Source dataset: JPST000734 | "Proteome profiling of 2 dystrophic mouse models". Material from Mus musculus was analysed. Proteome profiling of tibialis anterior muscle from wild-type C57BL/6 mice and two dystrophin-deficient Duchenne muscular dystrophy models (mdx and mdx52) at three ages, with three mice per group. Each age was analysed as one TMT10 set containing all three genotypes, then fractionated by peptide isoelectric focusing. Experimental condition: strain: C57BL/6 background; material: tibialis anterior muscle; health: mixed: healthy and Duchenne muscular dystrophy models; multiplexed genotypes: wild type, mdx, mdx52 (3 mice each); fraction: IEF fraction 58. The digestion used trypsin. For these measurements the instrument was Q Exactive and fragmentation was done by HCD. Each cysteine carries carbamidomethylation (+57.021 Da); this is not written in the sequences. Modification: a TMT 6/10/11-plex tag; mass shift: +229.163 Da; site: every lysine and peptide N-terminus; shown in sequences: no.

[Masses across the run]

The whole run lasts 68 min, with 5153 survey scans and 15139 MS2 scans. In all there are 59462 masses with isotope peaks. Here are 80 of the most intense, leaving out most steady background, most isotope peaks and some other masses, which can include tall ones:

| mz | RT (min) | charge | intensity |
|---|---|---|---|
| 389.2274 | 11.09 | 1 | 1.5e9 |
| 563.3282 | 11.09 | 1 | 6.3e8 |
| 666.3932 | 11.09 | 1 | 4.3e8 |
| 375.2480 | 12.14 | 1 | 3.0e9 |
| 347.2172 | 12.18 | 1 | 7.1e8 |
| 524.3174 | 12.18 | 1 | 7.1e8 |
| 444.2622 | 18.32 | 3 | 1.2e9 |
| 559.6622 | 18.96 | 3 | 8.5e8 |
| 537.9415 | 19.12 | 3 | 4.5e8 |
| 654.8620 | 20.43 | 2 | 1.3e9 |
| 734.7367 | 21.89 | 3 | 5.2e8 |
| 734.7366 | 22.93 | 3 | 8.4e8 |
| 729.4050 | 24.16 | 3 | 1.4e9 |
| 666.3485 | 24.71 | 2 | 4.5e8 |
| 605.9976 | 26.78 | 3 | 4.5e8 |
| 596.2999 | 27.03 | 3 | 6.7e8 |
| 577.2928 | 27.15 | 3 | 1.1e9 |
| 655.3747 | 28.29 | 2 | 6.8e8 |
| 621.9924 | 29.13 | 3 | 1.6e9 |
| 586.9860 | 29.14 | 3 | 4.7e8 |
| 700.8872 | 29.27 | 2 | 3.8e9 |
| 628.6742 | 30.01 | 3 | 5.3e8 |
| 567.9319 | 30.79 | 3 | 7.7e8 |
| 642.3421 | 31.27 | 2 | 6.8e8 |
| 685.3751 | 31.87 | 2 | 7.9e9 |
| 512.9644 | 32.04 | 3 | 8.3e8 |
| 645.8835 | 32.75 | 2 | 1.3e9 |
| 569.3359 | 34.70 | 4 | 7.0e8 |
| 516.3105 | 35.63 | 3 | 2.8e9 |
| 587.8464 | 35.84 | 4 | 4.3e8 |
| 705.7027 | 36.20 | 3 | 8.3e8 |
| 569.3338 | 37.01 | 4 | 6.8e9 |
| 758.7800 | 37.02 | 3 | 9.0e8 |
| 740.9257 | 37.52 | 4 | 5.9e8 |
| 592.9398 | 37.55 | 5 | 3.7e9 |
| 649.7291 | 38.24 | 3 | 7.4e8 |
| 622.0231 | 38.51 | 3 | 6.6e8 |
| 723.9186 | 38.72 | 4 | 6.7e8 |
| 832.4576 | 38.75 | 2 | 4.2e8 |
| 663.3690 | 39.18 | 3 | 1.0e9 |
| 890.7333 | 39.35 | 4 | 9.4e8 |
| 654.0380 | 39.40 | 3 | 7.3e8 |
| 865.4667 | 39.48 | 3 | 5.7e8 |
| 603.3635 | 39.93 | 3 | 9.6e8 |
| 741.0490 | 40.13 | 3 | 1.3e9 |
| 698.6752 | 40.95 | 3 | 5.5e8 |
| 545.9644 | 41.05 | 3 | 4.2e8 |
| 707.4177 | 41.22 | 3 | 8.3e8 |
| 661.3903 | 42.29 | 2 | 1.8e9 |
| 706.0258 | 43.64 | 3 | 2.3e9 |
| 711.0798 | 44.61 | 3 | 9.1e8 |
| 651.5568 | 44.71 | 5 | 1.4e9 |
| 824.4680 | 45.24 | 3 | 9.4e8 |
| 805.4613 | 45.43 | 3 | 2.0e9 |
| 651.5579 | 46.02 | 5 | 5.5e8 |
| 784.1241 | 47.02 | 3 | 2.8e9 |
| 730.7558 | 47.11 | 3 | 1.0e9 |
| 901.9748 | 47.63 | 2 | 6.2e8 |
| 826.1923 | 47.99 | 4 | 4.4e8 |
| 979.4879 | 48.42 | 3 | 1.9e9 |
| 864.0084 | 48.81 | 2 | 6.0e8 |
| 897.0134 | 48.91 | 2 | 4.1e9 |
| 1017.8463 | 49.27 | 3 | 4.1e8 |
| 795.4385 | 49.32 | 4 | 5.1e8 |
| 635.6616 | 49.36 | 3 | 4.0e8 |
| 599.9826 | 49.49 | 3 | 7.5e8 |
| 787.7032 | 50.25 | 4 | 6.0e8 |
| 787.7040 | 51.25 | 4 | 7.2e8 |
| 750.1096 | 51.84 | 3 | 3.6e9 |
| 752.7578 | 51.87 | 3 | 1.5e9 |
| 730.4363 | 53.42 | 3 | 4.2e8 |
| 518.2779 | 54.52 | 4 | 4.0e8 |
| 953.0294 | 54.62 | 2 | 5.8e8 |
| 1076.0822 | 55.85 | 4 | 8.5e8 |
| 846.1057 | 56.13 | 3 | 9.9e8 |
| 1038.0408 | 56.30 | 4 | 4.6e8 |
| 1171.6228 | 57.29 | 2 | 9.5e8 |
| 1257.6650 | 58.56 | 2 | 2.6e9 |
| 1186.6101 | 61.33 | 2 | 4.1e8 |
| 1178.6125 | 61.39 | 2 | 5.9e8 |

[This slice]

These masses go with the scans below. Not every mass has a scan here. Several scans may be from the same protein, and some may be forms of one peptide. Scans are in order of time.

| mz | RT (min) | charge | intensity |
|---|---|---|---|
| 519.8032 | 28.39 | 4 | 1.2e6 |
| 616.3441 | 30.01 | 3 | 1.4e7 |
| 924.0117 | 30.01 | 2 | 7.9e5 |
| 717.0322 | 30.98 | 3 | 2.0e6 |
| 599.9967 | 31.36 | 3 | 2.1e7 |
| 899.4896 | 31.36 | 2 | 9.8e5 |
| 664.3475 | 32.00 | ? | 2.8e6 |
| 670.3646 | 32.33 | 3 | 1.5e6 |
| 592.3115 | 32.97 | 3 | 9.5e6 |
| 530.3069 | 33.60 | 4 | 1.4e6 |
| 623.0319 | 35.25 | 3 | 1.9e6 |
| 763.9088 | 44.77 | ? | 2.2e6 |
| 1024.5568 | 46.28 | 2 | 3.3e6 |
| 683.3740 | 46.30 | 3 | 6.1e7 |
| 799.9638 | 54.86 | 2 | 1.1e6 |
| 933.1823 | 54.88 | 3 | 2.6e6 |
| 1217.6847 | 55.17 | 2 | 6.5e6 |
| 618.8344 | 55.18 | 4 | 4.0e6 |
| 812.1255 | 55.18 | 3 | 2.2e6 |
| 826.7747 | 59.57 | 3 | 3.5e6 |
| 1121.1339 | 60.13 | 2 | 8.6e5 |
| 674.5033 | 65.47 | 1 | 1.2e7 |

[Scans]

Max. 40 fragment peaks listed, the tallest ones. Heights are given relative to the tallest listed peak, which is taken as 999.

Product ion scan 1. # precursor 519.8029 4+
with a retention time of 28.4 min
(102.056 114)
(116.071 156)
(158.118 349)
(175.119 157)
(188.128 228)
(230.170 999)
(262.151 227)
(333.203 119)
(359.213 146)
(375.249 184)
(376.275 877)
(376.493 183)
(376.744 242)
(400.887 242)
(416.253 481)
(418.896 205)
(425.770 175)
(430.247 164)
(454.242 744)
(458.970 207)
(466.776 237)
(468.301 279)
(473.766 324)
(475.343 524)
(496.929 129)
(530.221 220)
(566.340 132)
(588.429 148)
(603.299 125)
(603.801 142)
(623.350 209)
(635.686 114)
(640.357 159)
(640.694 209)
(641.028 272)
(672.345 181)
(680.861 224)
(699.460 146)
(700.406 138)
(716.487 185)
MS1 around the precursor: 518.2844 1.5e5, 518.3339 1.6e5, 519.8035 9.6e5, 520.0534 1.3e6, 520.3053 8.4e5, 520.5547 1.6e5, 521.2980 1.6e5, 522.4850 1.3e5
Peak annotations: 376.275: y1 +K, 475.343: y2 +V, 588.429: y3 +L, 716.487: y4 +Q, 623.350: y8²⁺, 359.213: b1 +E, 416.253: b3²⁺ +KD, 473.766: b4²⁺ +D, 680.861: b7²⁺ +RED[Methyl], 454.242: b7³⁺, 496.929: b8³⁺ +Q, 699.460: y4-NH3, 672.345: b7-NH3²⁺, 530.221: int DRED[Methyl], 102.056: E immonium, 230.170: whole tag
Sequences that fit: {"EKDDRED[Methyl]QLVK": "medium", "EKDDRE[Methyl]DQLVK": "very low"}
The fragments leave the site open.
Protein: CAP-Gly domain-containing linker protein 1 (Clip1, Q922J3)

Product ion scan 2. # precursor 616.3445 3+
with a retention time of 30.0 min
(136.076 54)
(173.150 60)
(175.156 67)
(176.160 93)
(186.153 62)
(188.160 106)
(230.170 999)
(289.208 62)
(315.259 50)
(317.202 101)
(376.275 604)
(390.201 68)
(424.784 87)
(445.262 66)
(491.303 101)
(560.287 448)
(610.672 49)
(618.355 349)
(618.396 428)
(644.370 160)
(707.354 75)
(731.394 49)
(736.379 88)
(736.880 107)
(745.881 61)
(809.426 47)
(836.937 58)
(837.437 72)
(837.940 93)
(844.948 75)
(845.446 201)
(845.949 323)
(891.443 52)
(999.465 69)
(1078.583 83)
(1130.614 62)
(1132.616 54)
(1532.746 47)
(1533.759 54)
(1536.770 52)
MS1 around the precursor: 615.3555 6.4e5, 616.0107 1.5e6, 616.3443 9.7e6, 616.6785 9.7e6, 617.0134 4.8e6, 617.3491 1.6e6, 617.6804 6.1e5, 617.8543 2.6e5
Peak annotations: 376.275: y1 +K, 491.303: y2 +D, 424.784: y3²⁺ +K, 644.370: y6²⁺ +FYE, 317.202: b1 +S, 445.262: b2 +Q, 560.287: b3 +D, 707.354: b4 +F, 999.465: b6 +YE, 736.379: b8²⁺ +KD, 289.208: a1, 610.672: precursor-NH3³⁺, 136.076: Y immonium, 230.170: whole tag, 736.880: b8²⁺ isotope
Sequences that fit: {"SQDFYEKDK": "high"}
Protein: NADH dehydrogenase [ubiquinone] 1 alpha subcomplex assembly factor 2 (Ndufaf2, Q59J78)

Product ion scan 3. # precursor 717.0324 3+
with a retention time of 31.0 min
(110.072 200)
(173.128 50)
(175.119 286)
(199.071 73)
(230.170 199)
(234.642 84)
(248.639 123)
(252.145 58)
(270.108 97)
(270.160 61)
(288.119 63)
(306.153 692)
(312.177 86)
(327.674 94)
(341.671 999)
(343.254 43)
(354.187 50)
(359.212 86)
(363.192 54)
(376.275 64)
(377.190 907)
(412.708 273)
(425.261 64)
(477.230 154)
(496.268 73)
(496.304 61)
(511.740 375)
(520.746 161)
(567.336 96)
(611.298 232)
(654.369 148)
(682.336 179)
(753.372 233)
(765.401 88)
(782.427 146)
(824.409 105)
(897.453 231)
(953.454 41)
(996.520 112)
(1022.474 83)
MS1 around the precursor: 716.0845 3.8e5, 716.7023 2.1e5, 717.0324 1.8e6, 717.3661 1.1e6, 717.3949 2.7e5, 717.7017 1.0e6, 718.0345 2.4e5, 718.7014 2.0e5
Peak annotations: 175.119: y1 +R, 312.177: y2 +H, 425.261: y3 +L, 496.304: y4 +A, 567.336: y5 +A, 654.369: y6 +S, 782.427: y7 +Q, 897.453: y8 +D, 996.520: y9 +V, 359.212: b1 +E, 496.268: b2 +H, 248.639: b2²⁺, 611.298: b3 +D, 306.153: b3²⁺, 682.336: b4 +A, 341.671: b4²⁺, 753.372: b5 +A, 377.190: b5²⁺, 824.409: b6 +A, 412.708: b6²⁺, 953.454: b7 +E, 477.230: b7²⁺, 520.746: b8²⁺ +S, 765.401: y7-NH3, 1022.474: b8-H2O, 511.740: b8-H2O²⁺, 270.108: int AES-H2O, 288.119: int AES, 110.072: H immonium, 230.170: whole tag
Sequences that fit: {"EHDAAAESLVDQSAALHR": "high"}
Protein: Suppressor of IKBKE 1 (Sike1, Q9CPR7)

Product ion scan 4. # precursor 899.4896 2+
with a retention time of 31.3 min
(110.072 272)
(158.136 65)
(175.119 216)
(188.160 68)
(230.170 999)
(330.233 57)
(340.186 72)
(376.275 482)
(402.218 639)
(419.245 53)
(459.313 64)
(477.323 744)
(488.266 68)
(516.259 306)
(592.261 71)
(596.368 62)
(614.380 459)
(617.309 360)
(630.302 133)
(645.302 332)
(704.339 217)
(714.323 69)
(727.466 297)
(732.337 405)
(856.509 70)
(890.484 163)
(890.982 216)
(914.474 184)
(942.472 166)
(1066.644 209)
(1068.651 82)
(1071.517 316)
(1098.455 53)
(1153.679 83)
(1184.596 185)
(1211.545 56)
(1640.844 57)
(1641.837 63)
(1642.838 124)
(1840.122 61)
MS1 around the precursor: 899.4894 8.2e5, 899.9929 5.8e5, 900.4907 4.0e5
Peak annotations: 376.275: y1 +K, 477.323: y2 +T, 614.380: y3 +H, 727.466: y4 +L, 856.509: y5 +E, 1066.644: y7 +PI, 1153.679: y8 +S, 402.218: b2 +GD, 516.259: b3 +N, 645.302: b4 +Q[Deamidated], 732.337: b5 +S, 942.472: b7 +PI, 1071.517: b8 +E, 1184.596: b9 +L, 459.313: y2-H2O, 596.368: y3-H2O, 714.323: b5-H2O, 488.266: a3, 617.309: a4, 704.339: a5, 914.474: a7, 890.484: precursor-H2O²⁺, 890.982: precursor-NH3²⁺, 340.186: int PIE, 110.072: H immonium, 230.170: whole tag
Sequences that fit: {"GDNQ[Deamidated]SPIELHTK": "high"}
Protein: Carbonic anhydrase 3 (Ca3, P16015)

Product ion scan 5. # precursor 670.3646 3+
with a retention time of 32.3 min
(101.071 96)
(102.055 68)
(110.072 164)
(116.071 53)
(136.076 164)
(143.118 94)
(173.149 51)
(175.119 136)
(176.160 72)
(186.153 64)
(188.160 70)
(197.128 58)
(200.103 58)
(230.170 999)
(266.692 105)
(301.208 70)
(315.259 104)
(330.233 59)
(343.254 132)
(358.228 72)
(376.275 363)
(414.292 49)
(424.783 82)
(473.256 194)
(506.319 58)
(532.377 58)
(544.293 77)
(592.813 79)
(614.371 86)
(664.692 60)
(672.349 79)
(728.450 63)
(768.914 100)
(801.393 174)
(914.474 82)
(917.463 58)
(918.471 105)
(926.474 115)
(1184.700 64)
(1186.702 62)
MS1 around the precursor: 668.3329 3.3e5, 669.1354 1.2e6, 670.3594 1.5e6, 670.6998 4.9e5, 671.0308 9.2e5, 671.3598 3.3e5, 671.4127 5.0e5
Peak annotations: 175.119: y1 +R, 532.377: y2 +K, 266.692: y2²⁺, 768.914: y11²⁺, 358.228: b1 +Q, 473.256: b2 +D, 544.293: b3 +A, 672.349: b4 +Q, 801.393: b5 +E, 914.474: b6 +L, 330.233: a1, 664.692: precursor-NH3³⁺, 101.071: Q immonium, 102.055: E immonium, 136.076: Y immonium, 230.170: whole tag
Sequences that fit: {"QDAQELYE[Methyl]AGEKR": "low", "QDAQELYEAGE[Methyl]KR": "low"}
The fragments leave the site open.
Protein: Annexin A4 (Anxa4, P97429)

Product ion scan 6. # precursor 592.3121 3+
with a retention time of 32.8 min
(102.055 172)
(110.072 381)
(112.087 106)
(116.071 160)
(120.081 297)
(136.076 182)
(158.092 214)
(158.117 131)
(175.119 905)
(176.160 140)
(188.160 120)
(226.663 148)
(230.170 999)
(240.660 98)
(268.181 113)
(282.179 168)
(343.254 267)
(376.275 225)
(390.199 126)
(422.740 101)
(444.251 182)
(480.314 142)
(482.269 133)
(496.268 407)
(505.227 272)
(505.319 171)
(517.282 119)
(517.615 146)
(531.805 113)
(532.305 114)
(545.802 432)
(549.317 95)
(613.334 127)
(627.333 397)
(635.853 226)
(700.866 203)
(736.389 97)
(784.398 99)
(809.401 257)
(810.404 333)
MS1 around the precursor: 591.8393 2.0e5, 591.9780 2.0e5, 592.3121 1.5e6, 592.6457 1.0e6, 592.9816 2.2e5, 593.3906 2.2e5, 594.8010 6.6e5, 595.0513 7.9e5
Peak annotations: 175.119: y1 +R, 784.398: y6, 635.853: y8²⁺ +KE, 390.199: b1 +C, 505.227: b2 +D, 496.268: b4²⁺ +KE, 545.802: b5²⁺ +V, 627.333: b6²⁺ +Y, 700.866: b7²⁺ +F, 736.389: b8²⁺ +A, 158.092: y1-NH3, 422.740: b3-H2O²⁺, 102.055: E immonium, 112.087: R-NH3 immonium, 120.081: F immonium, 136.076: Y immonium, 230.170: whole tag
Sequences that fit: {"CDKEVYFAER": "high"}
Protein: Cysteine-rich protein 1 (Crip1, P63254)

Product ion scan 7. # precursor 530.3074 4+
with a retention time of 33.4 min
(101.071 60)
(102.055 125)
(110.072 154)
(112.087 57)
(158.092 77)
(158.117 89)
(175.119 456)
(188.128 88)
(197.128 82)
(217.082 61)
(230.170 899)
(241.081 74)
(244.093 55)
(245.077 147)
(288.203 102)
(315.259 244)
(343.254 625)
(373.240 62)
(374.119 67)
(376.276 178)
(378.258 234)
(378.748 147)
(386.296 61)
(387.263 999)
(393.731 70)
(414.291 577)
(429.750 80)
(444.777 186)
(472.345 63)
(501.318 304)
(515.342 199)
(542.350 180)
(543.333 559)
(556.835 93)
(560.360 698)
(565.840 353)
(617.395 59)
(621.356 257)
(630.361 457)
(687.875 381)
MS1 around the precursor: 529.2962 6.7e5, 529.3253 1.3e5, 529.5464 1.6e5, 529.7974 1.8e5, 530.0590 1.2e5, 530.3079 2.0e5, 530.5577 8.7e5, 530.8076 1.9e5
Peak annotations: no assignments
Sequences that fit: unknown

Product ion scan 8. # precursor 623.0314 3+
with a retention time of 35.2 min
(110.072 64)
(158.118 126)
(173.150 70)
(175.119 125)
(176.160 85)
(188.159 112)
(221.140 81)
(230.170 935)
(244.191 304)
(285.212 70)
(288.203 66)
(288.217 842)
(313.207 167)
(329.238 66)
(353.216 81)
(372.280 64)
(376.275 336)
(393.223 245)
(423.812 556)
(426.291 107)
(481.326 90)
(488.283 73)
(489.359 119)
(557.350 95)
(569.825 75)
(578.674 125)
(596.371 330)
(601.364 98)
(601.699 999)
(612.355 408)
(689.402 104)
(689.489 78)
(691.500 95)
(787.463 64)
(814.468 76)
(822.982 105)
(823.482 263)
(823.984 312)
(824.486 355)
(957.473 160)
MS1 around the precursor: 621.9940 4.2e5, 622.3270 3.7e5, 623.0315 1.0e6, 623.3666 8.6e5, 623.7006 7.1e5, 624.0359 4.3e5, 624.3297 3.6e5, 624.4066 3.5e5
Peak annotations: 376.275: y1 +K, 489.359: y2 +L, 423.812: y3²⁺ +K, 481.326: y4²⁺ +D, 596.371: y6²⁺ +TE, 689.402: y8²⁺ +AD, 426.291: b2-CH4SO, 612.355: b4-CH4SO, 957.473: b7-CH4SO, 601.699: precursor-CH4SO³⁺, 230.170: whole tag
Sequences that fit: {"M[Oxidation]LADTEDKLK": "high"}
Protein: CAP-Gly domain-containing linker protein 1 (Clip1, Q922J3)

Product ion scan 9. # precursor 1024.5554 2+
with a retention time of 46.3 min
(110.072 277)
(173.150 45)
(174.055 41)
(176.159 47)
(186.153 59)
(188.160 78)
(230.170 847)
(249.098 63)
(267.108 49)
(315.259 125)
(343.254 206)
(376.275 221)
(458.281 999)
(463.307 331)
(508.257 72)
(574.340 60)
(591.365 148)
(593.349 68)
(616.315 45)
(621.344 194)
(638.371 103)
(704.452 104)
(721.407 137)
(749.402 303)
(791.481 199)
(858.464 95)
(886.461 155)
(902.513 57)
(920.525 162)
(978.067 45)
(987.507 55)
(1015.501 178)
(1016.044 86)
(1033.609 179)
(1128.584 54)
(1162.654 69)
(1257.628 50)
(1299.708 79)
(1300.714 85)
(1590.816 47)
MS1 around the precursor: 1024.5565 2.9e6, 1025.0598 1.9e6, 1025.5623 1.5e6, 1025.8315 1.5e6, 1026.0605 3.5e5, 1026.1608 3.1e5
Peak annotations: 376.275: y1 +K, 463.307: y2 +S, 591.365: y3 +Q, 704.452: y4 +L, 791.481: y5 +S, 920.525: y6 +E, 1033.609: y7 +I, 1162.654: y8 +E, 1299.708: y9 +H, 343.254: b1 +L, 458.281: b2 +D, 621.344: b3 +Y, 749.402: b4 +Q, 886.461: b5 +H, 1015.501: b6 +E, 508.257: b6²⁺, 1128.584: b7 +I, 1257.628: b8 +E, 574.340: y3-NH3, 902.513: y6-H2O, 315.259: a1, 593.349: a3, 721.407: a4, 858.464: a5, 987.507: a6, 1016.044: precursor-NH3²⁺, 249.098: int HE-H2O, 267.108: int HE, 110.072: H immonium, 230.170: whole tag, 1300.714: y9 isotope
Sequences that fit: {"LDYQHEIESLQSK": "high"}
Protein: CAP-Gly domain-containing linker protein 1 (Clip1, Q922J3)

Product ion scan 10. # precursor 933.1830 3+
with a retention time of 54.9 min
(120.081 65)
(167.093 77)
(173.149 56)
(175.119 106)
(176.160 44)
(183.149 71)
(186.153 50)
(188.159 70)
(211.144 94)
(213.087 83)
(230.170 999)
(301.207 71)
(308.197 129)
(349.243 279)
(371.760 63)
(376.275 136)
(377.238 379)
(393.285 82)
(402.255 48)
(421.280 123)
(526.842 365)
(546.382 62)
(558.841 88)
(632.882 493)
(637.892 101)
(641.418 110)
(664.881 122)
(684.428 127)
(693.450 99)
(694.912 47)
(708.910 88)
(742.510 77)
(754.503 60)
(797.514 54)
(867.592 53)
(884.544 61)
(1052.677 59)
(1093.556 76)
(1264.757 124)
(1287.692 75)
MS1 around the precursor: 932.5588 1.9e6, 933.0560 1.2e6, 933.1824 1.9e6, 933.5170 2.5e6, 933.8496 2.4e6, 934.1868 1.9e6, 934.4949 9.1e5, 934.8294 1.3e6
Peak annotations: 175.119: y1 +R, 742.510: y4 +PIK, 371.760: y4²⁺, 558.841: y7²⁺ +LM[Oxidation]N, 664.881: y9²⁺ +PD, 377.238: b1 +F, 684.428: b4 +PPL, 797.514: b5 +I, 884.544: b6 +S, 1052.677: y7-CH4SO, 526.842: y7-CH4SO²⁺, 1264.757: y9-CH4SO, 632.882: y9-CH4SO²⁺, 349.243: a1, 308.197: int PPL, 421.280: int PPLI, 120.081: F immonium, 230.170: whole tag
Sequences that fit: {"FPPLISINENDPDLM[Oxidation]NPIKR": "fairly high"}
Protein: NADH-ubiquinone oxidoreductase chain 5 (Mtnd5, P03921)

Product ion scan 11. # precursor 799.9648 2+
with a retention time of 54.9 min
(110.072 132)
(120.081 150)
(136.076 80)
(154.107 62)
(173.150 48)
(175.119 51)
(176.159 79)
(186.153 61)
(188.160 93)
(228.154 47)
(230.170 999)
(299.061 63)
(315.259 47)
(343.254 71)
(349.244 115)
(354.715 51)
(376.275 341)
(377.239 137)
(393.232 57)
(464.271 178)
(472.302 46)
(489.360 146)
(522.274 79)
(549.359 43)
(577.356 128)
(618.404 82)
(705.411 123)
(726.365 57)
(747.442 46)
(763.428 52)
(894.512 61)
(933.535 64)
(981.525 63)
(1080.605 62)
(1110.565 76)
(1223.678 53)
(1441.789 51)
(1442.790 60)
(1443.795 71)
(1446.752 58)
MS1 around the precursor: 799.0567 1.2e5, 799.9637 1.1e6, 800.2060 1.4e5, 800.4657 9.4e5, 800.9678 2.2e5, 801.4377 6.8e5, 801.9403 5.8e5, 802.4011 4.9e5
Peak annotations: 376.275: y1 +K, 489.360: y2 +L, 618.404: y3 +E, 747.442: y4 +E, 894.512: y5 +F, 377.239: b1 +F, 464.271: b2 +S, 577.356: b3 +L, 705.411: b4 +Q, 981.525: b6 +FE, 1110.565: b7 +E, 349.244: a1, 549.359: a3, 120.081: F immonium, 230.170: whole tag
Sequences that fit: {"FSLQFEELK": "high"}
Protein: Receptor-type tyrosine-protein phosphatase O (Ptpro, E9Q612)

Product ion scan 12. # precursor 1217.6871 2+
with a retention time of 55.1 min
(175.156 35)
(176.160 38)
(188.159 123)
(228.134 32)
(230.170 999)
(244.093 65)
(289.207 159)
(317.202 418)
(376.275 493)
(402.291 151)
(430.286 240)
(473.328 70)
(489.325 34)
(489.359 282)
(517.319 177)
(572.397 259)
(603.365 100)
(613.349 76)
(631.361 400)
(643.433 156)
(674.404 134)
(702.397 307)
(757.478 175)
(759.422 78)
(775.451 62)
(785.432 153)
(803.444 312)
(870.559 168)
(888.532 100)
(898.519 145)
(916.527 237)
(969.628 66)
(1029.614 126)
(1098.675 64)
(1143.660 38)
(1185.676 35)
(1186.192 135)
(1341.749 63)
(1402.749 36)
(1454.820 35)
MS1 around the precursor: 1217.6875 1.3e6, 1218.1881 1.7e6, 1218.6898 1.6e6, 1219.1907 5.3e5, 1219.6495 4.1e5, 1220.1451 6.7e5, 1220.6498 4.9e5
Peak annotations: 376.275: y1 +K, 489.359: y2 +L, 317.202: b1 +S, 430.286: b2 +L, 517.319: b3 +S, 631.361: b4 +N, 702.397: b5 +A, 803.444: b6 +T, 916.527: b7 +I, 1029.614: b8 +I, 1143.660: b9 +N, 572.397: y3-CH4SO, 643.433: y4-CH4SO, 757.478: y5-CH4SO, 870.559: y6-CH4SO, 969.628: y7-CH4SO, 1098.675: y8-CH4SO, 1341.749: y10-CH4SO, 613.349: b4-H2O, 785.432: b6-H2O, 898.519: b7-H2O, 289.207: a1, 402.291: a2, 489.325: a3, 603.365: a4, 674.404: a5, 775.451: a6, 888.532: a7, 228.134: int IN, 244.093: int NE, 230.170: whole tag
Sequences that fit: {"SLSNATIINEEVLNAM[Oxidation]LK": "high"}
Protein: Signal recognition particle subunit SRP54 (Srp54, P14576)

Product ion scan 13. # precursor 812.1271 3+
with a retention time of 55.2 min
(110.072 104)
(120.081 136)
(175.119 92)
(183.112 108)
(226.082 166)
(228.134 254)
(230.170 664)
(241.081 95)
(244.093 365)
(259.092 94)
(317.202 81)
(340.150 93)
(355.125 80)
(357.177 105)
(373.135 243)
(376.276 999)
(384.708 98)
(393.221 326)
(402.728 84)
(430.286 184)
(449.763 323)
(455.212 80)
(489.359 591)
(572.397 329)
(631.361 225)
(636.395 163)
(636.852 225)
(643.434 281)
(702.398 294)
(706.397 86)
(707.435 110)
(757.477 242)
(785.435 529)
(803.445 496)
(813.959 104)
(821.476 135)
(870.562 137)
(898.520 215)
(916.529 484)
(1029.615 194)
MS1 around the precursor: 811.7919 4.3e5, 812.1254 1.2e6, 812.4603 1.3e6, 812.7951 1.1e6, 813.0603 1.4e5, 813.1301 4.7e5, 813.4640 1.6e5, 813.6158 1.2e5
Same neutral mass as scan 12, in a different charge state and at about the same time. Shared peaks include scan 12's b2, b4, b5, b6, b7, b8, y1 and y2.
Peak annotations: 376.276: y1 +K, 489.359: y2 +L, 636.395: y3 +M[Oxidation], 707.435: y4 +A, 821.476: y5 +N, 317.202: b1 +S, 430.286: b2 +L, 631.361: b4 +SN, 702.398: b5 +A, 803.445: b6 +T, 916.529: b7 +I, 1029.615: b8 +I, 572.397: y3-CH4SO, 643.434: y4-CH4SO, 757.477: y5-CH4SO, 402.728: y5-NH3²⁺, 870.562: y6-CH4SO, 785.435: b6-H2O, 898.520: b7-H2O, 226.082: int NE-H2O, 228.134: int IN, 241.081: int EE-H2O, 244.093: int NE, 259.092: int EE, 355.125: int NEE-H2O, 357.177: int INE, 373.135: int NEE, 230.170: whole tag
Sequences that fit: {"SLSNATIINEEVLNAM[Oxidation]LK": "high"}
Protein: Signal recognition particle subunit SRP54 (Srp54, P14576)

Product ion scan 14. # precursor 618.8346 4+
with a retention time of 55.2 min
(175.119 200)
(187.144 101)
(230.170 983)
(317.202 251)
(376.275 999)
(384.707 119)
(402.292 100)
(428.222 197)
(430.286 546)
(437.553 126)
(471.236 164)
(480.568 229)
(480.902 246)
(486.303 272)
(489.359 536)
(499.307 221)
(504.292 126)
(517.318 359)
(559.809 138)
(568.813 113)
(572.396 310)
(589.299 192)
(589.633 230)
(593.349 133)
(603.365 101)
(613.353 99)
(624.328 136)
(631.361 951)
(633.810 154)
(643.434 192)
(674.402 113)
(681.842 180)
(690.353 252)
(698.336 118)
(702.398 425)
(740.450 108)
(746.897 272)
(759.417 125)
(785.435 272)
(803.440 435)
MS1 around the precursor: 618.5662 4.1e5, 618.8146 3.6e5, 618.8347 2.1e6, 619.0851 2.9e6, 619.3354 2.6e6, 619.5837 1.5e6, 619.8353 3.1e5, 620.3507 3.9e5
Peak annotations: 376.275: y1 +K, 489.359: y2 +L, 317.202: b1 +S, 430.286: b2 +L, 517.318: b3 +S, 631.361: b4 +N, 702.398: b5 +A, 803.440: b6 +T, 572.396: y3-CH4SO, 643.434: y4-CH4SO, 499.307: b3-H2O, 613.353: b4-H2O, 785.435: b6-H2O, 402.292: a2, 603.365: a4, 674.402: a5, 230.170: whole tag
Sequences that fit: {"SLSNATIINEEVLNAM[Oxidation]LK plus a potassium ion in place of a proton (+37.956 Da), site not determined": "low"}
Protein: Signal recognition particle subunit SRP54 (Srp54, P14576), if the peptide is right

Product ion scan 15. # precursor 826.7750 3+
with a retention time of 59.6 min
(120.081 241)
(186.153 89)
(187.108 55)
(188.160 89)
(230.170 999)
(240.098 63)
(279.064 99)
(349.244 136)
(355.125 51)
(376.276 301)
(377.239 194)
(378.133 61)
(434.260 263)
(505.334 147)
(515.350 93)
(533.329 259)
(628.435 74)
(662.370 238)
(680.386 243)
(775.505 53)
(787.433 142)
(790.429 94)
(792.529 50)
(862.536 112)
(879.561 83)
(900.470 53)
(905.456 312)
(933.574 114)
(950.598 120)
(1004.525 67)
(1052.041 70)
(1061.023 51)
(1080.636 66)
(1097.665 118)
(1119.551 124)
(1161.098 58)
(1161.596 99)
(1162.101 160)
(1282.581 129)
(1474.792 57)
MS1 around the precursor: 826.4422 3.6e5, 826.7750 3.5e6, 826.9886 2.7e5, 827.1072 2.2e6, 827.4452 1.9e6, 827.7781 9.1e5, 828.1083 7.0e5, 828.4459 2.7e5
Peak annotations: 376.276: y1 +K, 1474.792: y11, 787.433: y12²⁺ +V, 790.429: b5, 905.456: b6 +D, 1004.525: b7 +V, 515.350: y2-NH3, 378.133: int FDD, 120.081: F immonium, 230.170: whole tag
Sequences that fit: {"VQAFDDVSSHSWLSSARK": "low"}
Protein: Uncharacterized protein (Tab3, Q9D5S8), if the peptide is right

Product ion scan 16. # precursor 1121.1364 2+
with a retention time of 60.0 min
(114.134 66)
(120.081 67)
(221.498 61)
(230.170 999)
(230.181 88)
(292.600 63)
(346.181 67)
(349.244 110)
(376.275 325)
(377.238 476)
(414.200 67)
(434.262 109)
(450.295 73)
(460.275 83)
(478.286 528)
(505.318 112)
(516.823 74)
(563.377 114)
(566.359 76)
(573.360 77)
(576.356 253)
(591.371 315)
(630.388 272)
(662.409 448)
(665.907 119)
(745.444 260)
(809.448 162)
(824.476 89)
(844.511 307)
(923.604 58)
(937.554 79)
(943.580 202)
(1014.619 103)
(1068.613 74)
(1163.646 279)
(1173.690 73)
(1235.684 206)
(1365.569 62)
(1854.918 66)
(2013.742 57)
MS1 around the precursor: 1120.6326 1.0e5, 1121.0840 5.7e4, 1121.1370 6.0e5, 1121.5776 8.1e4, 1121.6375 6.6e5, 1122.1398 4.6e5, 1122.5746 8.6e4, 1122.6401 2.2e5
Peak annotations: 376.275: y1 +K, 505.318: y2 +E, 576.356: y3 +A, 824.476: y5 +FT, 937.554: y6 +L, 1163.646: y8 +PE, 377.238: b1 +F, 478.286: b2 +T, 591.371: b3 +I, 662.409: b4 +A, 809.448: b5 +M[Oxidation], 460.275: b2-H2O, 573.360: b3-H2O, 745.444: b5-CH4SO, 844.511: b6-CH4SO, 943.580: b7-CH4SO, 1014.619: b8-CH4SO, 349.244: a1, 450.295: a2, 563.377: a3, 346.181: int M[Oxidation]VV, 120.081: F immonium, 230.170: whole tag
Sequences that fit: {"FTIAM[Oxidation]VVAPELFTAEK": "high"}
Protein: Glycogen debranching enzyme (Agl, F8VPN4)

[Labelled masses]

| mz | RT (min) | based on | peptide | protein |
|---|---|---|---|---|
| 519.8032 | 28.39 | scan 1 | EKDDRED[Methyl]QLVK (site uncertain) | Clip1 |
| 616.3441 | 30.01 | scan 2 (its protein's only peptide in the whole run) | SQDFYEKDK | Ndufaf2 (rests on one peptide) |
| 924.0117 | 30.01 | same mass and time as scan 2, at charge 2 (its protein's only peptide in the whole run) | SQDFYEKDK | Ndufaf2 (rests on one peptide) |
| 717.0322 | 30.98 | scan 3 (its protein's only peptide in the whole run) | EHDAAAESLVDQSAALHR | Sike1 (rests on one peptide) |
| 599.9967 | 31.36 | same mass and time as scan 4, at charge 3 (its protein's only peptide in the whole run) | GDNQ[Deamidated]SPIELHTK | Ca3 (rests on one peptide) |
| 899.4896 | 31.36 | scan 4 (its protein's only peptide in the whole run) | GDNQ[Deamidated]SPIELHTK | Ca3 (rests on one peptide) |
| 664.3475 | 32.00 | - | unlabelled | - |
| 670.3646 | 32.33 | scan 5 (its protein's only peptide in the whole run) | QDAQELYE[Methyl]AGEKR (site uncertain) | Anxa4 (rests on one peptide) |
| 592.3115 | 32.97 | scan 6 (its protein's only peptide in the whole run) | CDKEVYFAER | Crip1 (rests on one peptide) |
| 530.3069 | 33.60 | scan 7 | unlabelled | - |
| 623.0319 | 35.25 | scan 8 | M[Oxidation]LADTEDKLK | Clip1 |
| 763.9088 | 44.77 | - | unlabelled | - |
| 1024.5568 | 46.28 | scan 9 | LDYQHEIESLQSK | Clip1 |
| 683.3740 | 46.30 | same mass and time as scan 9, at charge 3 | LDYQHEIESLQSK | Clip1 |
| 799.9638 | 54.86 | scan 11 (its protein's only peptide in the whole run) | FSLQFEELK | Ptpro (rests on one peptide) |
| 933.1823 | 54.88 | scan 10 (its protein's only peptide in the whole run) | FPPLISINENDPDLM[Oxidation]NPIKR | Mtnd5 (rests on one peptide) |
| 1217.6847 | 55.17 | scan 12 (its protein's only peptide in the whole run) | SLSNATIINEEVLNAM[Oxidation]LK | Srp54 (rests on one peptide) |
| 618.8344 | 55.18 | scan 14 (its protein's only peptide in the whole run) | SLSNATIINEEVLNAM[Oxidation]LK, carrying a potassium ion in place of a proton (+37.956 Da) at an undetermined site (only a guess) | Srp54, if the peptide is right (rests on one peptide) |
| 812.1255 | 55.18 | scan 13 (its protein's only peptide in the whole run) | SLSNATIINEEVLNAM[Oxidation]LK | Srp54 (rests on one peptide) |
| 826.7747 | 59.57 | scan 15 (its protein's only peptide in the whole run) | VQAFDDVSSHSWLSSARK (uncertain) | Tab3, if the peptide is right (rests on one peptide) |
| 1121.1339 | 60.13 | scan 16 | FTIAM[Oxidation]VVAPELFTAEK | Agl |
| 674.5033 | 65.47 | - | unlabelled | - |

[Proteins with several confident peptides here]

- Scans 1, 8 and 9: 3 peptides of CAP-Gly domain-containing linker protein 1 (Clip1, Q922J3). These scans cover residues 621-633, 864-874 and 1003-1012 of its 1391 residues.